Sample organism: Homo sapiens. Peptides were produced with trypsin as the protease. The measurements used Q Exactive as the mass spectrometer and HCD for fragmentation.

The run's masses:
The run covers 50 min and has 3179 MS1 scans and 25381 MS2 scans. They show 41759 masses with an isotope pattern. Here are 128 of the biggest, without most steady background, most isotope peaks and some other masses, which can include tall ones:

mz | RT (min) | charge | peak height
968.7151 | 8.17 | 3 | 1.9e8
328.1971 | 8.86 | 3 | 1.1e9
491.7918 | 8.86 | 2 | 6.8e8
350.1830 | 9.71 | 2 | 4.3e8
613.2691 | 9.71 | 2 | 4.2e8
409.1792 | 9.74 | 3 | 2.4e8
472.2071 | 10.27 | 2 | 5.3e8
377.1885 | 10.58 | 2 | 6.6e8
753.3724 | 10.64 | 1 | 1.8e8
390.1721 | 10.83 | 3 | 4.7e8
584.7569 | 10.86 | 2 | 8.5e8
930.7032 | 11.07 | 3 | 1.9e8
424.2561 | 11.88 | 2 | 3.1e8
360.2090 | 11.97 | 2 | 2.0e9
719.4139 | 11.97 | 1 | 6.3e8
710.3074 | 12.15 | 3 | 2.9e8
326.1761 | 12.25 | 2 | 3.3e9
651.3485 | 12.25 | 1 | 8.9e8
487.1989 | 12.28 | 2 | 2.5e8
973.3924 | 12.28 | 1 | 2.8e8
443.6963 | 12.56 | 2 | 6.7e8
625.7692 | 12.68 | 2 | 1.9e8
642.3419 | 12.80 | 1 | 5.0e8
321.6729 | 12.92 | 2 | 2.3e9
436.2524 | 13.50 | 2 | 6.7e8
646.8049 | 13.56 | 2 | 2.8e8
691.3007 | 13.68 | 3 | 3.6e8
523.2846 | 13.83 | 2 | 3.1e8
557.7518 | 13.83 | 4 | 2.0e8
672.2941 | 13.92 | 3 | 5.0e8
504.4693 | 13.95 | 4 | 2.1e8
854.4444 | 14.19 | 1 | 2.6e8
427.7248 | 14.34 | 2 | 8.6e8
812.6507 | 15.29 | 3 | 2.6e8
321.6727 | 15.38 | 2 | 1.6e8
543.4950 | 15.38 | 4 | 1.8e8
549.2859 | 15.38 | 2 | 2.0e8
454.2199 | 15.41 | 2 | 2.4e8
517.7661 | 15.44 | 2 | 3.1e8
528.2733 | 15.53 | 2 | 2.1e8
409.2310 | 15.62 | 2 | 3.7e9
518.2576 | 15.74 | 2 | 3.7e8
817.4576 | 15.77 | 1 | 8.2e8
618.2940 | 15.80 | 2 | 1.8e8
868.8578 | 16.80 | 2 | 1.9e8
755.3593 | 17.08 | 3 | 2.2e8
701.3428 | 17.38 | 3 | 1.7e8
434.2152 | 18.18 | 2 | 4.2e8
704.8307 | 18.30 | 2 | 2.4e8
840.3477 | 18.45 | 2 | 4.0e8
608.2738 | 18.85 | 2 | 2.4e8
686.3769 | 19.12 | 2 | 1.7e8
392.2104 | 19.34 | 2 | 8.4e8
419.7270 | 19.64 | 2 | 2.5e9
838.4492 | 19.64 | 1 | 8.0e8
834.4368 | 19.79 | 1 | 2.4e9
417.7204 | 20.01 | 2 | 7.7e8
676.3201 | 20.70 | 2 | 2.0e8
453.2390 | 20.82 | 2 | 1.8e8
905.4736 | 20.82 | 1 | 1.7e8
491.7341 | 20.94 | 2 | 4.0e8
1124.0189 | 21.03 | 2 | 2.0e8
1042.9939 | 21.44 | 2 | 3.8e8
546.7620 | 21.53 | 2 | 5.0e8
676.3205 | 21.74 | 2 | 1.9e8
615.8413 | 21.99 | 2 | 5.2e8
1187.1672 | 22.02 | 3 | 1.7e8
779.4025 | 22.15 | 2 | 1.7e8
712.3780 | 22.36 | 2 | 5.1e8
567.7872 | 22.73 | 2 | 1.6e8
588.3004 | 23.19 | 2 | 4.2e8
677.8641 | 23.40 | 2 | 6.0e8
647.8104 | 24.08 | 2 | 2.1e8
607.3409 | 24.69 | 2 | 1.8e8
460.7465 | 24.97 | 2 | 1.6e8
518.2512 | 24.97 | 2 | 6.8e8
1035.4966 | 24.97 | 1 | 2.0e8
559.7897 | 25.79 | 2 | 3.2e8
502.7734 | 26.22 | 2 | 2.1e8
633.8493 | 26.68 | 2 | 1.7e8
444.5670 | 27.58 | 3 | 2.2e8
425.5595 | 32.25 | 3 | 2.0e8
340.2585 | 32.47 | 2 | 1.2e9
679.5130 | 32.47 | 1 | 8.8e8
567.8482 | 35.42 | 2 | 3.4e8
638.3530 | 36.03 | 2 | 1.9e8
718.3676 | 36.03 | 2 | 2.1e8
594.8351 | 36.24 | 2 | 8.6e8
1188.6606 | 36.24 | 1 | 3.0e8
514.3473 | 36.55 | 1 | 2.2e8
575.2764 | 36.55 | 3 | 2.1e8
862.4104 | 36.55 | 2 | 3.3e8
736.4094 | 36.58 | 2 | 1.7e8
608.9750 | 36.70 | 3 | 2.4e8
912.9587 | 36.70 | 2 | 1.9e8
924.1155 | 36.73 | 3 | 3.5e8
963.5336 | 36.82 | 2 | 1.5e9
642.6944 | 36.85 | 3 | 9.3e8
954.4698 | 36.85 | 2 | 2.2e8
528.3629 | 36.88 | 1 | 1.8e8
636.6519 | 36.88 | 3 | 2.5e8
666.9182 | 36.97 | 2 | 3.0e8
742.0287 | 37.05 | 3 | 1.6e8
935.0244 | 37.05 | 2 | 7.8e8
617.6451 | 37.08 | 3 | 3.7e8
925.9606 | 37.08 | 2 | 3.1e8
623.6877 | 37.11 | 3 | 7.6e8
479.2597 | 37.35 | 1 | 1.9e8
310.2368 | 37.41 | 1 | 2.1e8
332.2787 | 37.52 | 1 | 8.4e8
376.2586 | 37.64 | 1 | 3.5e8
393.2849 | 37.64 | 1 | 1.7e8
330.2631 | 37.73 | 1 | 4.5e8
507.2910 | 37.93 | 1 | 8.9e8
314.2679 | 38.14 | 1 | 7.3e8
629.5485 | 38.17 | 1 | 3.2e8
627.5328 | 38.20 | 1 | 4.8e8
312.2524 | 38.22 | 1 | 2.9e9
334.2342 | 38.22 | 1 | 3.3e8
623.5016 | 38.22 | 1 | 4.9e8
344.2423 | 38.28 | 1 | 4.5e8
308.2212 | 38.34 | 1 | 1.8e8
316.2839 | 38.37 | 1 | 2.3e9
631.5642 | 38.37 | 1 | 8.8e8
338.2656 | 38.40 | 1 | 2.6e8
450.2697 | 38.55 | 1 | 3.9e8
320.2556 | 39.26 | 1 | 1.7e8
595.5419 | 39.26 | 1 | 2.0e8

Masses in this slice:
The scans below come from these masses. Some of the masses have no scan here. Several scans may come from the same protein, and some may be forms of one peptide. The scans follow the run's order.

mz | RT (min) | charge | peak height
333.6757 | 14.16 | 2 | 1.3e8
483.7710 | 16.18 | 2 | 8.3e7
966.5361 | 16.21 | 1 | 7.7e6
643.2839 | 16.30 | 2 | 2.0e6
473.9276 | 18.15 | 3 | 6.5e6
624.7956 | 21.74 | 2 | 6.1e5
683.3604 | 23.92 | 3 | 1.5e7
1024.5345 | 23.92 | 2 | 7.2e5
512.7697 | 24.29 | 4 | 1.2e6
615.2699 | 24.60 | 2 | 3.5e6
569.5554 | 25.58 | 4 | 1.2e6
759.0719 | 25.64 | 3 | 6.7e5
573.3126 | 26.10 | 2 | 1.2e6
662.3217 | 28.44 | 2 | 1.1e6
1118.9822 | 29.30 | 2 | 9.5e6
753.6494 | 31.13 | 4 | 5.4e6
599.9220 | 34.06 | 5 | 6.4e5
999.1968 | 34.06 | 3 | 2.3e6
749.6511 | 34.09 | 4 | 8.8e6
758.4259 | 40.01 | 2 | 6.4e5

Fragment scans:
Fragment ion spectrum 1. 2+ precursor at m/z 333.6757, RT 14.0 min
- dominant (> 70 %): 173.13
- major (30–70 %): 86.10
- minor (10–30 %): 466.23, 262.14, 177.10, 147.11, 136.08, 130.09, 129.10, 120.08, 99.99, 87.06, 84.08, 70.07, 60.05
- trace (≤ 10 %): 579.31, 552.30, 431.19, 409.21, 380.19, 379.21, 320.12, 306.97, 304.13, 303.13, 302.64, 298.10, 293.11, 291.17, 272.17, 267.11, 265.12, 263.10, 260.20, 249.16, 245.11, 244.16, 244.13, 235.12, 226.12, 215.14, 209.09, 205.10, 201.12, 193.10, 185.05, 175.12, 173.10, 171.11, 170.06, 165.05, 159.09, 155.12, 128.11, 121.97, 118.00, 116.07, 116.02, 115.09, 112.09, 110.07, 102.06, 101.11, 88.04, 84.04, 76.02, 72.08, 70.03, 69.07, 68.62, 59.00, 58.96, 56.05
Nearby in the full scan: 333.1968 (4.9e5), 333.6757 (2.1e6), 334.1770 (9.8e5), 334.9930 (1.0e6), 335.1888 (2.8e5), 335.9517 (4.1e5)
Leading candidate: unknown

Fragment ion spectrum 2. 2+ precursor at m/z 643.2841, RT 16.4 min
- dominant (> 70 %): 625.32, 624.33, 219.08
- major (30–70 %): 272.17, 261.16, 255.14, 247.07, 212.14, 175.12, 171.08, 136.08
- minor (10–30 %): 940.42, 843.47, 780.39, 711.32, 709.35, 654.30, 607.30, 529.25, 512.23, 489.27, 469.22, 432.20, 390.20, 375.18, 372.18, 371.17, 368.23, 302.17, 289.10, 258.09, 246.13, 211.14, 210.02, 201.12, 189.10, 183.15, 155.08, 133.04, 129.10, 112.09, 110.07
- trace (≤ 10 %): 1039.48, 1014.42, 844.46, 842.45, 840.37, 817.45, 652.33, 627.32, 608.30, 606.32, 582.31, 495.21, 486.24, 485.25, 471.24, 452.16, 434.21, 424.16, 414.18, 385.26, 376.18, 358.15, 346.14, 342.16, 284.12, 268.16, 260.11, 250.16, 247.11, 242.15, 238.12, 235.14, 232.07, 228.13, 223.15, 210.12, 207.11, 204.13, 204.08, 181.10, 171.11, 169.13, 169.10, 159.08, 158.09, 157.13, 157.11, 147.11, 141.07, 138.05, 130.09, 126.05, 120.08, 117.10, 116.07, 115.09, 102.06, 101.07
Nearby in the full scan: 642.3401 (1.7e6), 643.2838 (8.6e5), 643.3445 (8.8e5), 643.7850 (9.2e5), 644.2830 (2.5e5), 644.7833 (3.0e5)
Leading candidate: DMVC(+57.02)AGYVEGGK [almost certain, 99%]
From: Prostasin (PRSS8, Q16651)
Ions assigned: y(1) = 147.11; y(2) = 204.13; y(3) = 261.16; y(4) = 390.20; y(5) = 489.27; y(6) = 652.33; y(7) = 709.35; y(8) = 780.39; y(9) = 940.42; y(10) = 1039.48; b(2) = 247.07; b(3) = 346.14; y(1)-H2O = 129.10; y(1)-NH3 = 130.09; y(4)-H2O = 372.18; a(2) = 219.08; int(C(+57.02)AG) = 289.10; int(C(+57.02)AGY) = 452.16; Imm-E = 102.06; Imm-C(cam) = 133.04; Imm-Y = 136.08

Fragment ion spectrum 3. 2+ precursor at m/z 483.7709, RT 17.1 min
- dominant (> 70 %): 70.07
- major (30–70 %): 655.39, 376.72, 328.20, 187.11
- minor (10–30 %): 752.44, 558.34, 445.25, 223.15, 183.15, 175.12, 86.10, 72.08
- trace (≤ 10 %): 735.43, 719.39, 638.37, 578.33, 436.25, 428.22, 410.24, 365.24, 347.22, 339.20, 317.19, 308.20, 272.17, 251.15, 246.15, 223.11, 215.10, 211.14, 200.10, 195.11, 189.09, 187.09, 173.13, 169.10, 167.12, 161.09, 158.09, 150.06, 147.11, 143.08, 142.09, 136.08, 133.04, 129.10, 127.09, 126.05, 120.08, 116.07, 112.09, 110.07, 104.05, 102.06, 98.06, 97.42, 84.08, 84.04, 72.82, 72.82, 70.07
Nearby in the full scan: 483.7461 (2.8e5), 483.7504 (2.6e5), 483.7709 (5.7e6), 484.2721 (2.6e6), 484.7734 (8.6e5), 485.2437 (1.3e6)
Leading candidate: DVPPLQAAR [almost certain, 99%]
From: Putative transmembrane protein INAFM2 (INAFM2, P0DMQ5)
Ions assigned: y(1) = 175.12; y(2) = 246.15; y(3) = 317.19; y(4) = 445.25; y(5) = 558.34; y(6) = 655.39; y(6)++ = 328.20; y(7) = 752.44; y(7)++ = 376.72; b(2) = 215.10; y(1)-NH3 = 158.09; y(4)-NH3 = 428.22; y(6)-NH3 = 638.37; a(2) = 187.11; int(AA) = 143.08; int(PP-CO) = 167.12; int(PL-CO) = 183.15; int(PP) = 195.11; int(QA) = 200.10; int(PL) = 211.14; int(PPL) = 308.20; int(PLQ) = 339.20; int(PLQA) = 410.24; int(PPLQ) = 436.25; int(PPLQAA) = 578.33; Imm-P = 70.07; Imm-V = 72.08; Imm-Q-NH3 = 84.04; Imm-L/I = 86.10; Imm-R-NH3 = 112.09

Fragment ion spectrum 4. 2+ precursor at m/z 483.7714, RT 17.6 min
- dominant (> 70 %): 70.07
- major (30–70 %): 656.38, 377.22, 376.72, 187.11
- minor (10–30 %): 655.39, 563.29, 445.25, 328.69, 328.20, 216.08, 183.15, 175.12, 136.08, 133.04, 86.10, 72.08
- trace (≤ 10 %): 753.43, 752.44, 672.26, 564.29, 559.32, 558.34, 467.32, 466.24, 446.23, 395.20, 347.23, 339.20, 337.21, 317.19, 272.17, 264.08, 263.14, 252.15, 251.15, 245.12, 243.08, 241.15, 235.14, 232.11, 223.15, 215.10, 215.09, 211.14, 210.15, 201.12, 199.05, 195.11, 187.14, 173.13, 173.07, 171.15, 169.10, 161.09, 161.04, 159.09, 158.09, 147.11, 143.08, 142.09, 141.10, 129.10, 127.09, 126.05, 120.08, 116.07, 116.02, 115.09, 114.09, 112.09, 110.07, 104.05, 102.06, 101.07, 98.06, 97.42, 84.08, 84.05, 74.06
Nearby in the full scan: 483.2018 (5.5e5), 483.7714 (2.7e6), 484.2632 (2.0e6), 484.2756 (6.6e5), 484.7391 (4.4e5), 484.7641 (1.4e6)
Same precursor as scan 3. Recurring here: that scan's y(1), y(3), y(4), y(5), y(6), y(6)++, y(7) and y(7)++.
Leading candidate: DVPPLQAAR [almost certain, 99%]
From: Putative transmembrane protein INAFM2 (INAFM2, P0DMQ5)
Ions assigned: y(1) = 175.12; y(3) = 317.19; y(4) = 445.25; y(5) = 558.34; y(6) = 655.39; y(6)++ = 328.20; y(7) = 752.44; y(7)++ = 376.72; b(2) = 215.10; y(1)-NH3 = 158.09; a(2) = 187.11; int(AA-CO) = 115.09; int(AA) = 143.08; int(PL-CO) = 183.15; int(PP) = 195.11; int(PL) = 211.14; int(PLQ) = 339.20; Imm-P = 70.07; Imm-V = 72.08; Imm-Q-NH3 = 84.05; Imm-L/I = 86.10; Imm-Q = 101.07; Imm-R-NH3 = 112.09

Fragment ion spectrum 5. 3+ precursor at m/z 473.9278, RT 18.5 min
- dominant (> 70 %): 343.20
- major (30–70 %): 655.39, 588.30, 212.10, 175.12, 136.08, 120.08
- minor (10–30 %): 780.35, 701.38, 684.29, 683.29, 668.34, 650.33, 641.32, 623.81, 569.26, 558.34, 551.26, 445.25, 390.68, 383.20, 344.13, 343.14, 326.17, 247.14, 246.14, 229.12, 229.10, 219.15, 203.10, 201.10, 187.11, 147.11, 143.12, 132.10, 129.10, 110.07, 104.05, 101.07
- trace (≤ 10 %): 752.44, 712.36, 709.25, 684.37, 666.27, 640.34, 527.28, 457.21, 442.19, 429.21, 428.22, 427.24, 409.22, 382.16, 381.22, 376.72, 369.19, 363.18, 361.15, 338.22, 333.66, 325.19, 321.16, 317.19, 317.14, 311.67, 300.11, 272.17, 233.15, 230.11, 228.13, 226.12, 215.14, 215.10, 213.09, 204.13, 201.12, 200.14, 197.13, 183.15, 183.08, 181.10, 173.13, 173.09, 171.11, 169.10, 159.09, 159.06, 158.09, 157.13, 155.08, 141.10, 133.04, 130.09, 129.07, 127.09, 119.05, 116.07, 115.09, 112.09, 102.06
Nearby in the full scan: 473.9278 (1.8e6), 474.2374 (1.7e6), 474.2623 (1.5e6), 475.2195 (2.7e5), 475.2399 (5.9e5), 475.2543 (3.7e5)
Compared with scan 4, the neutral mass is about 453.23 Da heavier. Shared peaks include that scan's y(1), y(3), y(4), y(5), y(6), y(7) and y(7)++. Moved by the same mass: scan 4's b(2) to 668.34 (b(6) here).
Leading candidate: EAPRDVPPLQAAR [almost certain, 99%]
From: Putative transmembrane protein INAFM2 (INAFM2, P0DMQ5)
Ions assigned: y(1) = 175.12; y(3) = 317.19; y(4) = 445.25; y(5) = 558.34; y(6) = 655.39; y(7) = 752.44; y(7)++ = 376.72; b(5) = 569.26; b(6) = 668.34; b(7)++ = 383.20; y(1)-NH3 = 158.09; y(4)-H2O = 427.24; y(4)-NH3 = 428.22; b(2)-H2O = 183.08; b(5)-H2O = 551.26; b(6)-H2O = 650.33; a(1) = 102.06; a(2) = 173.09; a(6) = 640.34; Imm-Q = 101.07; Imm-R-NH3 = 112.09

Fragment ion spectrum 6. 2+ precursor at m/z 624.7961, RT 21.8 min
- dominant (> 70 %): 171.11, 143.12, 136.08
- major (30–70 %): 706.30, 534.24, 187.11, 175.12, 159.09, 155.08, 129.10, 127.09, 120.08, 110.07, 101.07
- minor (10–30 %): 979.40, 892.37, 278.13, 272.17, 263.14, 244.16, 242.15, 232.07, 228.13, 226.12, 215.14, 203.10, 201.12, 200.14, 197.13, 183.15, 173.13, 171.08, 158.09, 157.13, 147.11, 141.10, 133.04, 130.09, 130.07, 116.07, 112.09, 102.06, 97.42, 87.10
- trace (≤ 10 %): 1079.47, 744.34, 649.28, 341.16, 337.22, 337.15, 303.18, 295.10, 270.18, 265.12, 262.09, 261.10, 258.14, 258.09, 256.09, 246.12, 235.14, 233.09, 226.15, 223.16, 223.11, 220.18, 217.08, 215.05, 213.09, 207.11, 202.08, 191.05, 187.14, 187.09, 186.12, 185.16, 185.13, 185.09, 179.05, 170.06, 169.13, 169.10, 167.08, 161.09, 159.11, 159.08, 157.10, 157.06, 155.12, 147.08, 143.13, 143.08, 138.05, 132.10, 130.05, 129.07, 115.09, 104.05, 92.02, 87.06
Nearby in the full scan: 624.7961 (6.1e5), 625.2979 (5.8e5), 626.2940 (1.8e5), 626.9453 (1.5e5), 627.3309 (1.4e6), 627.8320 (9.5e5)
Leading candidate: GIVSWGDAC(+57.02)GAR [almost certain, 99%]
From: Prostasin (PRSS8, Q16651)
Ions assigned: y(1) = 175.12; y(3) = 303.18; y(5) = 534.24; y(6) = 649.28; y(7) = 706.30; y(8) = 892.37; y(9) = 979.40; b(2) = 171.11; b(3) = 270.18; y(1)-NH3 = 158.09; a(2) = 143.12; Imm-R-NH3 = 112.09; Imm-C(cam) = 133.04; Imm-W = 159.09

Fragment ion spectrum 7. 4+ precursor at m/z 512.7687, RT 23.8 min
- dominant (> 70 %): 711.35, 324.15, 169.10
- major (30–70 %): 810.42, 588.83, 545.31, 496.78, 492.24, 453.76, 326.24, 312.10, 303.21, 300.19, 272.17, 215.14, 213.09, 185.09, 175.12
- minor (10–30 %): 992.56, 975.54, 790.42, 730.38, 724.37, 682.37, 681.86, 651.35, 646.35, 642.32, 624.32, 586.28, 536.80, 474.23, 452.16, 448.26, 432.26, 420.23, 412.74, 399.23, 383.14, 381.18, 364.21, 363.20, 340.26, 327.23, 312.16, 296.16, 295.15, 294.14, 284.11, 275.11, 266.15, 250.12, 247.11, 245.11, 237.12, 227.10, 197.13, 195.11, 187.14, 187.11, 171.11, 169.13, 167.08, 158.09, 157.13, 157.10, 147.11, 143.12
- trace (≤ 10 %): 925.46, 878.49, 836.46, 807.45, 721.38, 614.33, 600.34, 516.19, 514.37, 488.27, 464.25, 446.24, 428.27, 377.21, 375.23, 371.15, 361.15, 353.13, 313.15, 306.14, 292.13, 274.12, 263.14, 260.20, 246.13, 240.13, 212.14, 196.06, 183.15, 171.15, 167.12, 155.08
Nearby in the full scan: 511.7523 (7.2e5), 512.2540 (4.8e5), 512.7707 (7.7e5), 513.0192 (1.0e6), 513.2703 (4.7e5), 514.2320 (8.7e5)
Leading candidate: PAPPEPPADSPPAGPLERPR [almost certain, 99%]
From: Putative transmembrane protein INAFM2 (INAFM2, P0DMQ5)
Ions assigned: y(1) = 175.12; y(2) = 272.17; y(3) = 428.27; y(7)++ = 412.74; y(8)++ = 448.26; y(9) = 992.56; y(9)++ = 496.78; y(10)++ = 545.31; y(11)++ = 588.83; y(13)++ = 681.86; y(14)++ = 730.38; b(2) = 169.10; b(3) = 266.15; b(4) = 363.20; b(5) = 492.24; y(1)-NH3 = 158.09; y(7)-NH3 = 807.45; y(8)-NH3 = 878.49; y(9)-NH3 = 975.54; y(9)-NH3++ = 488.27; y(10)-NH3++ = 536.80; y(14)-H2O++ = 721.38; b(5)-H2O = 474.23; a(5) = 464.25; int(PPE-H2O) = 306.14; int(PPE) = 324.15; int(PADS) = 371.15; int(PPAD) = 381.18; int(LER) = 399.23; int(PPAGP) = 420.23; y(13)++ isotope = 682.37

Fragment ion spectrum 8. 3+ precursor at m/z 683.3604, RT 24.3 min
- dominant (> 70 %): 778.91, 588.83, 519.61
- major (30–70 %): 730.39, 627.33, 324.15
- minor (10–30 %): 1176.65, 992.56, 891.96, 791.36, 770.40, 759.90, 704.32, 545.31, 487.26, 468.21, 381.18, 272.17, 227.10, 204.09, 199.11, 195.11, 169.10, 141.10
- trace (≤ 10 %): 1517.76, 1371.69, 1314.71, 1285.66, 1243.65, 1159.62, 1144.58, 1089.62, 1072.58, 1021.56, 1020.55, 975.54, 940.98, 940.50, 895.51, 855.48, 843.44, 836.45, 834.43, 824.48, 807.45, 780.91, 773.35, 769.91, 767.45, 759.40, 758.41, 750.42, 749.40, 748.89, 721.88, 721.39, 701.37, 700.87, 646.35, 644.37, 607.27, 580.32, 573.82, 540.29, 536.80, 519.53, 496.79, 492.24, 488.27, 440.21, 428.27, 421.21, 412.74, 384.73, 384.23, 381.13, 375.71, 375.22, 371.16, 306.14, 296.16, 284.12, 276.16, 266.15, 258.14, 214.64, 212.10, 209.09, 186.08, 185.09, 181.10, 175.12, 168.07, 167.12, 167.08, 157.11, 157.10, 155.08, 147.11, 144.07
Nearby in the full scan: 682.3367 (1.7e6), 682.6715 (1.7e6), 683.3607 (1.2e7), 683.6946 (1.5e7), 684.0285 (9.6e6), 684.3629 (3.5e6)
Same neutral mass as scan 7, in a different charge state and at about the same time. The peaks in common include that scan's y(2), y(3), y(7)++, y(9), y(9)++, y(10)++, y(11)++ and y(14)++.
Leading candidate: PAPPEPPADSPPAGPLERPR [almost certain, 99%]
From: Putative transmembrane protein INAFM2 (INAFM2, P0DMQ5)
Ions assigned: y(1) = 175.12; y(2) = 272.17; y(3) = 428.27; y(3)++ = 214.64; y(6) = 767.45; y(6)++ = 384.23; y(7) = 824.48; y(7)++ = 412.74; y(8) = 895.51; y(9) = 992.56; y(9)++ = 496.79; y(10) = 1089.62; y(10)++ = 545.31; y(11) = 1176.65; y(11)++ = 588.83; y(12)++ = 646.35; y(14)++ = 730.39; y(15)++ = 778.91; y(16)++ = 843.44; y(17)++ = 891.96; y(18)++ = 940.50; y(18)+++ = 627.33; b(2) = 169.10; b(3) = 266.15; b(5) = 492.24; y(1)-H2O = 157.11; y(4)-NH3 = 540.29; y(6)-NH3 = 750.42; y(6)-H2O++ = 375.22; y(6)-NH3++ = 375.71; y(7)-NH3 = 807.45; y(9)-NH3 = 975.54; y(9)-NH3++ = 488.27; y(10)-NH3 = 1072.58; y(10)-NH3++ = 536.80; y(11)-NH3 = 1159.62; y(11)-NH3++ = 580.32; y(14)-H2O++ = 721.39; y(14)-NH3++ = 721.88; y(15)-H2O++ = 769.91; y(15)-NH3++ = 770.40; y(16)-H2O++ = 834.43; a(2) = 141.10; int(GP) = 155.08; int(SP-CO) = 157.10; int(SP-H2O) = 167.08; int(PP-CO) = 167.12; int(SP) = 185.09; int(PP) = 195.11; int(PE-CO) = 199.11; int(PE-H2O) = 209.09; int(PE) = 227.10; int(PAD) = 284.12; int(PPE-H2O) = 306.14; int(PPE) = 324.15; int(PADS) = 371.16; int(PPAD) = 381.18; int(PPEP) = 421.21; int(PPADS) = 468.21; int(PEPPAD) = 607.27

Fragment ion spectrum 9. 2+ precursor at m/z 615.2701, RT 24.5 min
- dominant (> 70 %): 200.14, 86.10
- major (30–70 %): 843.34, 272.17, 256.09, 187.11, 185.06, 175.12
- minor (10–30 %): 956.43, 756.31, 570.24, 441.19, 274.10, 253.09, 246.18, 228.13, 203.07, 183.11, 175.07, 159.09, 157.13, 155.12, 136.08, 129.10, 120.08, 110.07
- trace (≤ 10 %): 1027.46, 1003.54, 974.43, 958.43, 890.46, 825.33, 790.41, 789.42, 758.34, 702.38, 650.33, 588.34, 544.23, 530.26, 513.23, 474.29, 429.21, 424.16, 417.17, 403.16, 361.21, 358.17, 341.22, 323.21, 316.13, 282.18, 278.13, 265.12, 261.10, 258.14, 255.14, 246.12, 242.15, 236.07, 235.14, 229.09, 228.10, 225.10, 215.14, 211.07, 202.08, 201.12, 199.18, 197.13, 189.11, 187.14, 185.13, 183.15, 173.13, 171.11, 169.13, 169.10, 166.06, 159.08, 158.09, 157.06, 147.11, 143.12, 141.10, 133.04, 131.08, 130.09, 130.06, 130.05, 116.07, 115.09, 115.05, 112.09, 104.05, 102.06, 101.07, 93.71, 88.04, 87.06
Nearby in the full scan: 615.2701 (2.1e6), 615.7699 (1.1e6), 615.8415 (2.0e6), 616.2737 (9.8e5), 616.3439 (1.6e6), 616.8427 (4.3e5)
Leading candidate: DSALSWEYCR [almost certain, 99%]
From: Hepatocyte growth factor activator serine protease (HGFAC, Q04756)
Ions assigned: y(1) = 175.12; y(2) = 278.13; y(3) = 441.19; y(4) = 570.24; y(5) = 756.31; y(6) = 843.34; y(7) = 956.43; y(8) = 1027.46; b(2) = 203.07; y(1)-NH3 = 158.09; y(2)-NH3 = 261.10; y(3)-NH3 = 424.16; y(6)-H2O = 825.33; b(2)-H2O = 185.06; b(3)-H2O = 256.09; a(1) = 88.04; a(2) = 175.07; int(SA-CO) = 131.08; int(AL-CO) = 157.13; int(SA) = 159.08; int(LS-CO) = 173.13; int(LS-H2O) = 183.11; int(AL) = 185.13; int(LS) = 201.12; int(WE) = 316.13; int(SWE) = 403.16; Imm-L/I = 86.10; Imm-E = 102.06; Imm-R-NH3 = 112.09; Imm-Y = 136.08; Imm-W = 159.09

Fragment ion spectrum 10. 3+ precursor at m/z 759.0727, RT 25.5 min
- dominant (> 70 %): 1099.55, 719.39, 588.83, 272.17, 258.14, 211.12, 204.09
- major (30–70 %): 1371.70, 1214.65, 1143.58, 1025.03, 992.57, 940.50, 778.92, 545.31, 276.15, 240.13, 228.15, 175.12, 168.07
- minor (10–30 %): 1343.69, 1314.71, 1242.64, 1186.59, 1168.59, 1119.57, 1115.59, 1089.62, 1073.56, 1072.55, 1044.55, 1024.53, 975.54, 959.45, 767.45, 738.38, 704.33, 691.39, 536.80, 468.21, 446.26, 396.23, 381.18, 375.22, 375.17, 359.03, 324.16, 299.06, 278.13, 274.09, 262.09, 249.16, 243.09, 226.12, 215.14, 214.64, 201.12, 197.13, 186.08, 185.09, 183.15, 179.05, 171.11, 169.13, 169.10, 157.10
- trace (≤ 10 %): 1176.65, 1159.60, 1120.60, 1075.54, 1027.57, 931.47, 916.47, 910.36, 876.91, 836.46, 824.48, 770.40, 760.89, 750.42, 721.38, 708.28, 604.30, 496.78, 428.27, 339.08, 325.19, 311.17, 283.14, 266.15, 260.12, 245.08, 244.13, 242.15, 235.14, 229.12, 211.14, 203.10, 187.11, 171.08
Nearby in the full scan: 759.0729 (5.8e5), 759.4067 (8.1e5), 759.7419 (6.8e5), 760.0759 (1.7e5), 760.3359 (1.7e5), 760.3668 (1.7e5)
Compared with scan 8, this peptide measures about 227.14 Da heavier. The peaks in common include scan 8's y(9), y(9)++, y(10), y(10)++, y(11), y(11)++, y(15)++ and y(18)++. Moved by the same mass: scan 8's b(2) to 396.23 (b(4) here), b(5) to 719.39 (b(7) here).
Leading candidate: ARPAPPEPPADSPPAGPLERPR [almost certain, 99%]
From: Putative transmembrane protein INAFM2 (INAFM2, P0DMQ5)
Ions assigned: y(1) = 175.12; y(2) = 272.17; y(3) = 428.27; y(3)++ = 214.64; y(6) = 767.45; y(7) = 824.48; y(9) = 992.57; y(9)++ = 496.78; y(10) = 1089.62; y(10)++ = 545.31; y(11) = 1176.65; y(11)++ = 588.83; y(15)++ = 778.92; y(18)++ = 940.50; y(20)++ = 1024.53; b(2) = 228.15; b(4) = 396.23; b(7) = 719.39; b(11) = 1099.55; b(12) = 1186.59; y(6)-NH3 = 750.42; y(6)-H2O++ = 375.22; y(9)-NH3 = 975.54; y(10)-NH3++ = 536.80; y(11)-NH3 = 1159.60; y(14)-H2O++ = 721.38; y(15)-NH3++ = 770.40; y(18)-H2O++ = 931.47; b(2)-NH3 = 211.12; b(12)-H2O = 1168.59; a(7) = 691.39; int(SP-CO) = 157.10; int(PA) = 169.10; int(SP) = 185.09; int(PAG) = 226.12; int(PAP) = 266.15; int(PPE) = 324.16; int(PPAD) = 381.18; int(PPADS) = 468.21; y(20)++ isotope = 1025.03

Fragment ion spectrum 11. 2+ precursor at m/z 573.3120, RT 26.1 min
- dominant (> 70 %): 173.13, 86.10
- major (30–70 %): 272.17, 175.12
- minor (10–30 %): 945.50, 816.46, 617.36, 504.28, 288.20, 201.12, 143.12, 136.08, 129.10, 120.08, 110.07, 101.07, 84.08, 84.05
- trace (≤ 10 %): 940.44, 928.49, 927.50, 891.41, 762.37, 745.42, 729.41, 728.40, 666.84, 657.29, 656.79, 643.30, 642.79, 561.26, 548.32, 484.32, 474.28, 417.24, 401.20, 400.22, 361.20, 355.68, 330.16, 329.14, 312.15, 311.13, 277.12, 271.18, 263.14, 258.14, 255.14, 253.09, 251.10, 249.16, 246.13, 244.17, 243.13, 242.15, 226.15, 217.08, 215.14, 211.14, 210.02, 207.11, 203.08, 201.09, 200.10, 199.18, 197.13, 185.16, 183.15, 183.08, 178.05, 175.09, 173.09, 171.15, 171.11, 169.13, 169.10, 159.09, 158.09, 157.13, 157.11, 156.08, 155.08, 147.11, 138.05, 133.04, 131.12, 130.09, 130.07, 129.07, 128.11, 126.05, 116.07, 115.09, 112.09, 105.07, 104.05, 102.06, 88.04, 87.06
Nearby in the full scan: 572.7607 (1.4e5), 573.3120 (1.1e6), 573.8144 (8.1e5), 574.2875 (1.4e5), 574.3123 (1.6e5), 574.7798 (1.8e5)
Leading candidate: SIEAQLSELR [almost certain, 99%]
From: Keratin, type I cytoskeletal 13 (KRT13, P13646) (or a close relative)
Ions assigned: y(1) = 175.12; y(2) = 288.20; y(3) = 417.24; y(4) = 504.28; y(5) = 617.36; y(6) = 745.42; y(7) = 816.46; y(8) = 945.50; b(2) = 201.12; b(3) = 330.16; b(4) = 401.20; y(1)-H2O = 157.11; y(1)-NH3 = 158.09; y(2)-NH3 = 271.18; y(3)-NH3 = 400.22; y(6)-NH3 = 728.40; b(3)-H2O = 312.15; a(2) = 173.13; int(EA-CO) = 173.09; int(EA-H2O) = 183.08; int(AQ) = 200.10; int(EA) = 201.09; int(IE-CO) = 215.14; int(SE) = 217.08; int(QL) = 242.15; int(IE) = 243.13; int(EAQ-H2O) = 311.13; int(EAQ) = 329.14; Imm-E-H2O = 84.05; Imm-L/I = 86.10; Imm-Q = 101.07; Imm-E = 102.06; Imm-R-NH3 = 112.09

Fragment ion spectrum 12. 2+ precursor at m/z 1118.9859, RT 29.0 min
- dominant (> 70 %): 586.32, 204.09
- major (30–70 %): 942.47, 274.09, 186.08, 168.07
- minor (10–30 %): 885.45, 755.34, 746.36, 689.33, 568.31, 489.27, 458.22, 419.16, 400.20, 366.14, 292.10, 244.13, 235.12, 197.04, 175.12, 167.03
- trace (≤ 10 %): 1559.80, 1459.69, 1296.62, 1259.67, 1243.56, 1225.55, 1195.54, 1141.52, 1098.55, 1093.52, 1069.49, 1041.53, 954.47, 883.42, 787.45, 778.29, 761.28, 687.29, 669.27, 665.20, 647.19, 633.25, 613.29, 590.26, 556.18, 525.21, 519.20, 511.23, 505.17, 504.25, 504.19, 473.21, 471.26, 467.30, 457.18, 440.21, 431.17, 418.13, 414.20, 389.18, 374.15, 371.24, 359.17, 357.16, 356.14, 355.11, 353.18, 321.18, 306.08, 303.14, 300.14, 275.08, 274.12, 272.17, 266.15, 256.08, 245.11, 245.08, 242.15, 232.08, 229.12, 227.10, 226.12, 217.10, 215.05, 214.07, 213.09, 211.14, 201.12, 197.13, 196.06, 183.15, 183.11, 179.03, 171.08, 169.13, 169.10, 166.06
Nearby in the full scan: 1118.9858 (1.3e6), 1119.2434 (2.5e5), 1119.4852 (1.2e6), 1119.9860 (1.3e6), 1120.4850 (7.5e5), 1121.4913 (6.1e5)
Leading candidate: ETC(+57.02)NC(+57.02)LYNIDAKPEEPHF [highly likely, 90%]
From: Prostasin (PRSS8, Q16651)
Ions assigned: y(2) = 303.14; y(3) = 400.20; y(6) = 755.34; y(7) = 883.42; y(8) = 954.47; y(9) = 1069.49; y(11) = 1296.62; y(12) = 1459.69; b(4) = 505.17; b(5) = 665.20; b(6) = 778.29; y(4)-H2O = 511.23; b(2)-H2O = 213.09; b(5)-H2O = 647.19

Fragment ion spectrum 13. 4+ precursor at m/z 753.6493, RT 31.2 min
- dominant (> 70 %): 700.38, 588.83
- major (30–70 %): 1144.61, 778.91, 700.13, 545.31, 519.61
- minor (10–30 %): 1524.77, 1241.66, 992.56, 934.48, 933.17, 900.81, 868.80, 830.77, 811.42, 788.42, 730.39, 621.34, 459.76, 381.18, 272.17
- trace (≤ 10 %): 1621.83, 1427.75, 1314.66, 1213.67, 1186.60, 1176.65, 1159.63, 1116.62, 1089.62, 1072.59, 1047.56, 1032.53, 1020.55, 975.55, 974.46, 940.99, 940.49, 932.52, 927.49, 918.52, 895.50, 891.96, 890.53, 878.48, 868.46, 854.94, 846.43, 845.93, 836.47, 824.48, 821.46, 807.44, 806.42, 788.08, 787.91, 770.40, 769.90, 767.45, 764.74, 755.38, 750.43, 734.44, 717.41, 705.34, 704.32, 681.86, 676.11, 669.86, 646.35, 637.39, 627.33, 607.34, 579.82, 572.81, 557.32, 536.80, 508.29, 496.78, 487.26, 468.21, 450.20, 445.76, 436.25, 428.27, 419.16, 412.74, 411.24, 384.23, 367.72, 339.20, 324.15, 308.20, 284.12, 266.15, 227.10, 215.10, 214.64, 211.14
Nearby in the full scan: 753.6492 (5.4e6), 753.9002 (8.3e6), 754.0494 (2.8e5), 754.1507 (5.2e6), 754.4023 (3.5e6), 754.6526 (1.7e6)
Leading candidate: DVPPLQAARPAP(+15.99)PEPPADSPPAGPLERPR [less likely, 30%]; or DVPPLQAARPAPP(+15.99)EPPADSPPAGPLERPR [less likely, 30%]; or DVPPLQAARP(+15.99)APPEPPADSPPAGPLERPR [less likely, 10%]; or something unlisted [less likely, 30%]
These differ only in where the modification sits.
From: Putative transmembrane protein INAFM2 (INAFM2, P0DMQ5), if the peptide is right
Ions assigned, taking the likeliest candidate: y(2) = 272.17; y(3) = 428.27; y(3)++ = 214.64; y(4) = 557.32; y(6) = 767.45; y(6)++ = 384.23; y(7) = 824.48; y(7)++ = 412.74; y(9) = 992.56; y(9)++ = 496.78; y(10) = 1089.62; y(10)++ = 545.31; y(11) = 1176.65; y(11)++ = 588.83; y(12)++ = 646.35; y(13)++ = 681.86; y(14)++ = 730.39; y(14)+++ = 487.26; y(15)++ = 778.91; y(15)+++ = 519.61; y(17)++ = 891.96; y(20)++ = 1032.53; y(23)+++ = 788.08; y(24)+++ = 830.77; y(25)+++ = 868.46; y(26)+++ = 900.81; y(27)+++ = 933.17; y(27)++++ = 700.13; b(2) = 215.10; b(11) = 1116.62; y(6)-NH3 = 750.43; y(7)-NH3 = 807.44; y(8)-NH3 = 878.48; y(9)-NH3 = 975.55; y(10)-NH3 = 1072.59; y(10)-NH3++ = 536.80; y(11)-NH3 = 1159.63; y(11)-H2O++ = 579.82; y(15)-H2O++ = 769.90; y(15)-NH3++ = 770.40; int(PL) = 211.14; int(PE) = 227.10; int(PPA) = 266.15; int(PAD) = 284.12; int(PPL) = 308.20; int(PEP) = 324.15; int(PLQ) = 339.20; int(PPAD) = 381.18; int(PPLQ) = 436.25; int(PPADS) = 468.21; y(27)++++ isotope = 700.38; y(23)+++ isotope = 788.42; y(25)+++ isotope = 868.80

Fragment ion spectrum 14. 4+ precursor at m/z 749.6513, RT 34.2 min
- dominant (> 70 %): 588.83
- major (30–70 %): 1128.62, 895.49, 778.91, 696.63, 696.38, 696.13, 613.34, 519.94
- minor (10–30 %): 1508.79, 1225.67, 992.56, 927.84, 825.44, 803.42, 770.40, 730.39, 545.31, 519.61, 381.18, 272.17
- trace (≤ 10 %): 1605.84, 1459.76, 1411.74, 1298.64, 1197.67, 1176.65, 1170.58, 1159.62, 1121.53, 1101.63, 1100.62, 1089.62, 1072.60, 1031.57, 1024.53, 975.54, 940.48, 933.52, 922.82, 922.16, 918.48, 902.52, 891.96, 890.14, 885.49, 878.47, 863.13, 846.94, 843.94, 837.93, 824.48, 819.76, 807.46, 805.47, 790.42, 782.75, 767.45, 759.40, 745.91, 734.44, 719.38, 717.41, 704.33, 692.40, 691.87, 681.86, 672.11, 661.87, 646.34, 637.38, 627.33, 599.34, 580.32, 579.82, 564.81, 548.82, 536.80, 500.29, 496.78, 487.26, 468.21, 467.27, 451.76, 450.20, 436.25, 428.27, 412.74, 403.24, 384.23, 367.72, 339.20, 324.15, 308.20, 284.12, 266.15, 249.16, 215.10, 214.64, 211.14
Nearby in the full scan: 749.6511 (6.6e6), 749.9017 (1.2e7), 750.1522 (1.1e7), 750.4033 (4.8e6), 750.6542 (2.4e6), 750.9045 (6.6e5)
Compared with scan 10, this peptide measures about 720.38 Da heavier. Recurring here: that scan's y(9)++, y(10), y(10)++, y(11), y(11)++, y(15)++, y(18)++ and y(20)++.
Leading candidate: DVPPLQAARPAPPEPPADSPPAGPLERPR [almost certain, 99%]
From: Putative transmembrane protein INAFM2 (INAFM2, P0DMQ5)
Ions assigned: y(2) = 272.17; y(3) = 428.27; y(3)++ = 214.64; y(6) = 767.45; y(6)++ = 384.23; y(7) = 824.48; y(7)++ = 412.74; y(9) = 992.56; y(9)++ = 496.78; y(10) = 1089.62; y(10)++ = 545.31; y(11) = 1176.65; y(11)++ = 588.83; y(12)++ = 646.34; y(13)++ = 681.86; y(14) = 1459.76; y(14)++ = 730.39; y(14)+++ = 487.26; y(15)++ = 778.91; y(15)+++ = 519.61; y(17)++ = 891.96; y(18)++ = 940.48; y(18)+++ = 627.33; y(20)++ = 1024.53; y(23)+++ = 782.75; y(24)+++ = 825.44; y(25)+++ = 863.13; y(26)+++ = 895.49; y(27)+++ = 927.84; y(27)++++ = 696.13; b(2) = 215.10; y(9)-NH3 = 975.54; y(10)-NH3 = 1072.60; y(10)-NH3++ = 536.80; y(11)-NH3 = 1159.62; y(11)-H2O++ = 579.82; y(15)-NH3++ = 770.40; int(PL) = 211.14; int(PAP) = 266.15; int(PAD) = 284.12; int(PPL) = 308.20; int(PPE) = 324.15; int(PLQ) = 339.20; int(PPAD) = 381.18; int(PPLQ) = 436.25; int(PPADS) = 468.21; y(15)+++ isotope = 519.94; y(11)-H2O++ isotope = 580.32; y(27)++++ isotope = 696.38; y(27)++++ 2nd isotope = 696.63

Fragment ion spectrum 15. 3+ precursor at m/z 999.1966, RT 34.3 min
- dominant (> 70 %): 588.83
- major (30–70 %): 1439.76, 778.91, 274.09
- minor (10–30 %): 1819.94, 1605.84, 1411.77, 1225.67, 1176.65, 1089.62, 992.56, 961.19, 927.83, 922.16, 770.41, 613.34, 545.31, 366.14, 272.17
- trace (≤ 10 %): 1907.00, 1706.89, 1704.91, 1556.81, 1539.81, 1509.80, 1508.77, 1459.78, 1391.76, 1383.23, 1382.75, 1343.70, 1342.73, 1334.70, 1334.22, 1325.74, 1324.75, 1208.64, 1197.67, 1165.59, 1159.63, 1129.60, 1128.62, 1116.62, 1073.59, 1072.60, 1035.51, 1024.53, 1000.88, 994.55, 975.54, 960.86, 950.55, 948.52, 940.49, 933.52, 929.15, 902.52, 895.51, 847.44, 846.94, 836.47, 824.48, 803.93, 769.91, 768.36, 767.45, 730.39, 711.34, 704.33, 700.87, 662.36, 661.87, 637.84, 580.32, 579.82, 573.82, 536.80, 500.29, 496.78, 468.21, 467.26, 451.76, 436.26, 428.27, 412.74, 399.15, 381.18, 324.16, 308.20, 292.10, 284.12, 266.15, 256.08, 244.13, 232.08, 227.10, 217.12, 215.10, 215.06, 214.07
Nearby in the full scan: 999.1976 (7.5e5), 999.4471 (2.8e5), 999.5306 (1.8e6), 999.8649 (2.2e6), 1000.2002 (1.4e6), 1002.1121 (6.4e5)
The same neutral mass as scan 14, at another charge and at about the same time. The peaks in common include scan 14's y(11), y(11)++, y(14), y(14)++, y(15)++, y(18)++, y(20)++ and y(27)+++.
Leading candidate: DVPPLQAARPAPPEPPADSPPAGPLERPR [almost certain, 99%]
From: Putative transmembrane protein INAFM2 (INAFM2, P0DMQ5)
Ions assigned: y(2) = 272.17; y(3) = 428.27; y(6) = 767.45; y(7) = 824.48; y(7)++ = 412.74; y(8) = 895.51; y(9) = 992.56; y(9)++ = 496.78; y(10) = 1089.62; y(10)++ = 545.31; y(11) = 1176.65; y(11)++ = 588.83; y(14) = 1459.78; y(14)++ = 730.39; y(15) = 1556.81; y(15)++ = 778.91; y(18)++ = 940.49; y(20)++ = 1024.53; y(26)++ = 1342.73; y(27)+++ = 927.83; y(28)+++ = 960.86; b(2) = 215.10; b(9) = 948.52; b(11) = 1116.62; b(14) = 1439.76; b(17) = 1704.91; b(18) = 1819.94; b(19) = 1907.00; y(9)-NH3 = 975.54; y(10)-NH3 = 1072.60; y(10)-NH3++ = 536.80; y(11)-NH3 = 1159.63; y(11)-H2O++ = 579.82; y(11)-NH3++ = 580.32; y(15)-NH3 = 1539.81; y(15)-H2O++ = 769.91; y(15)-NH3++ = 770.41; y(22)-NH3++ = 1129.60; y(26)-NH3++ = 1334.22; y(27)-NH3++ = 1382.75; a(14) = 1411.77; int(PE) = 227.10; int(PAP) = 266.15; int(PAD) = 284.12; int(PPL) = 308.20; int(PPE) = 324.16; int(PPAD) = 381.18; int(PPLQ) = 436.26; int(PPADS) = 468.21; y(28)+++ isotope = 961.19

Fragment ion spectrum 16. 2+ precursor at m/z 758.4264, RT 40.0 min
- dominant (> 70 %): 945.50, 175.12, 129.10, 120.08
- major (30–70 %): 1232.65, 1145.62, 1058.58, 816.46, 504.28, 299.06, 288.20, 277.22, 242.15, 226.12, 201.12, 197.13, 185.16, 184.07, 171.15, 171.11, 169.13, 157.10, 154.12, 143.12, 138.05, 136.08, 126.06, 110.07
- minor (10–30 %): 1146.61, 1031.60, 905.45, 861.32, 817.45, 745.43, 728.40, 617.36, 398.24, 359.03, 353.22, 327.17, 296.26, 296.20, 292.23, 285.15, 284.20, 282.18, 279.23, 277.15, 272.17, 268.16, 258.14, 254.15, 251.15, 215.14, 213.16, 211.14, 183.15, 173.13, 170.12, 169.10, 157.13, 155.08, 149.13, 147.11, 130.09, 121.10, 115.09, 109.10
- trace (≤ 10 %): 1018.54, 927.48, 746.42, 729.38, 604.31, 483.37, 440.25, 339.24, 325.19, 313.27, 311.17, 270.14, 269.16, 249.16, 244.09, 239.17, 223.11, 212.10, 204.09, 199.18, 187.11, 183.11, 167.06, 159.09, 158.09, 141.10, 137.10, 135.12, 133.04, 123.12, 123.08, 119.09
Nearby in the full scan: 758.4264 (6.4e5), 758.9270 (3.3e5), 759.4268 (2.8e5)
Compared with scan 11, this peptide measures about 370.23 Da heavier. Recurring here: scan 11's y(1), y(2), y(4), y(5), y(6), y(7) and y(8).
Leading candidate: GLISSIEAQLSELR [almost certain, 99%]
From: Keratin, type I cytoskeletal 13 (KRT13, P13646) (or a close relative)
Ions assigned: y(1) = 175.12; y(2) = 288.20; y(4) = 504.28; y(5) = 617.36; y(6) = 745.43; y(7) = 816.46; y(8) = 945.50; y(9) = 1058.58; y(10) = 1145.62; y(11) = 1232.65; b(2) = 171.11; b(3) = 284.20; y(1)-NH3 = 158.09; y(6)-NH3 = 728.40; y(8)-H2O = 927.48; b(4)-H2O = 353.22; b(5)-H2O = 440.25; a(2) = 143.12

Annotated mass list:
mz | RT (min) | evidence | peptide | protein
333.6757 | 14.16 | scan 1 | unassigned | -
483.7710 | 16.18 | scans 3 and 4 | DVPPLQAAR | INAFM2
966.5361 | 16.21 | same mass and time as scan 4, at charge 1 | DVPPLQAAR | INAFM2
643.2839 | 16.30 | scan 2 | DMVC(+57.02)AGYVEGGK | PRSS8
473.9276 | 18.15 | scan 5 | EAPRDVPPLQAAR | INAFM2
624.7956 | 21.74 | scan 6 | GIVSWGDAC(+57.02)GAR | PRSS8
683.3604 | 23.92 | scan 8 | PAPPEPPADSPPAGPLERPR | INAFM2
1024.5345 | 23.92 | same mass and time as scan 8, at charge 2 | PAPPEPPADSPPAGPLERPR | INAFM2
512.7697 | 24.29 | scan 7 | PAPPEPPADSPPAGPLERPR | INAFM2
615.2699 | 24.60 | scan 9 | DSALSWEYCR | HGFAC
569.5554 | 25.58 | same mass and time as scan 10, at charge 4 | ARPAPPEPPADSPPAGPLERPR | INAFM2
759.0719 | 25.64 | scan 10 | ARPAPPEPPADSPPAGPLERPR | INAFM2
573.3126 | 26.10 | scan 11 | SIEAQLSELR | KRT13 (or a close relative)
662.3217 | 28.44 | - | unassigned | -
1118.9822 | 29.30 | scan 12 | ETC(+57.02)NC(+57.02)LYNIDAKPEEPHF | PRSS8
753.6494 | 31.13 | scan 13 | DVPPLQAARPAP(+15.99)PEPPADSPPAGPLERPR (only a guess) | INAFM2, if the peptide is right
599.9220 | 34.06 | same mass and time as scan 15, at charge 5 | DVPPLQAARPAPPEPPADSPPAGPLERPR | INAFM2
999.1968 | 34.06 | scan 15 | DVPPLQAARPAPPEPPADSPPAGPLERPR | INAFM2
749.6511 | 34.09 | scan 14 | DVPPLQAARPAPPEPPADSPPAGPLERPR | INAFM2
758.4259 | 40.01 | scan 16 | GLISSIEAQLSELR | KRT13 (or a close relative)

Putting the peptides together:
- Scans 2, 6 and 12: 3 peptides of Prostasin (PRSS8, Q16651). These scans cover residues 199-216, 220-231 and 254-265 of its 343 residues.
- Scans 3, 4, 5, 7, 8, 10, 14 and 15: 5 peptides of Putative transmembrane protein INAFM2 (INAFM2, P0DMQ5). These scans cover residues 105-137 of its 153 residues. Scan 13 may belong here too.
- Scans 11 and 16: 2 peptides of Keratin, type I cytoskeletal 13 (KRT13, P13646). These scans cover residues 365-378 of its 458 residues.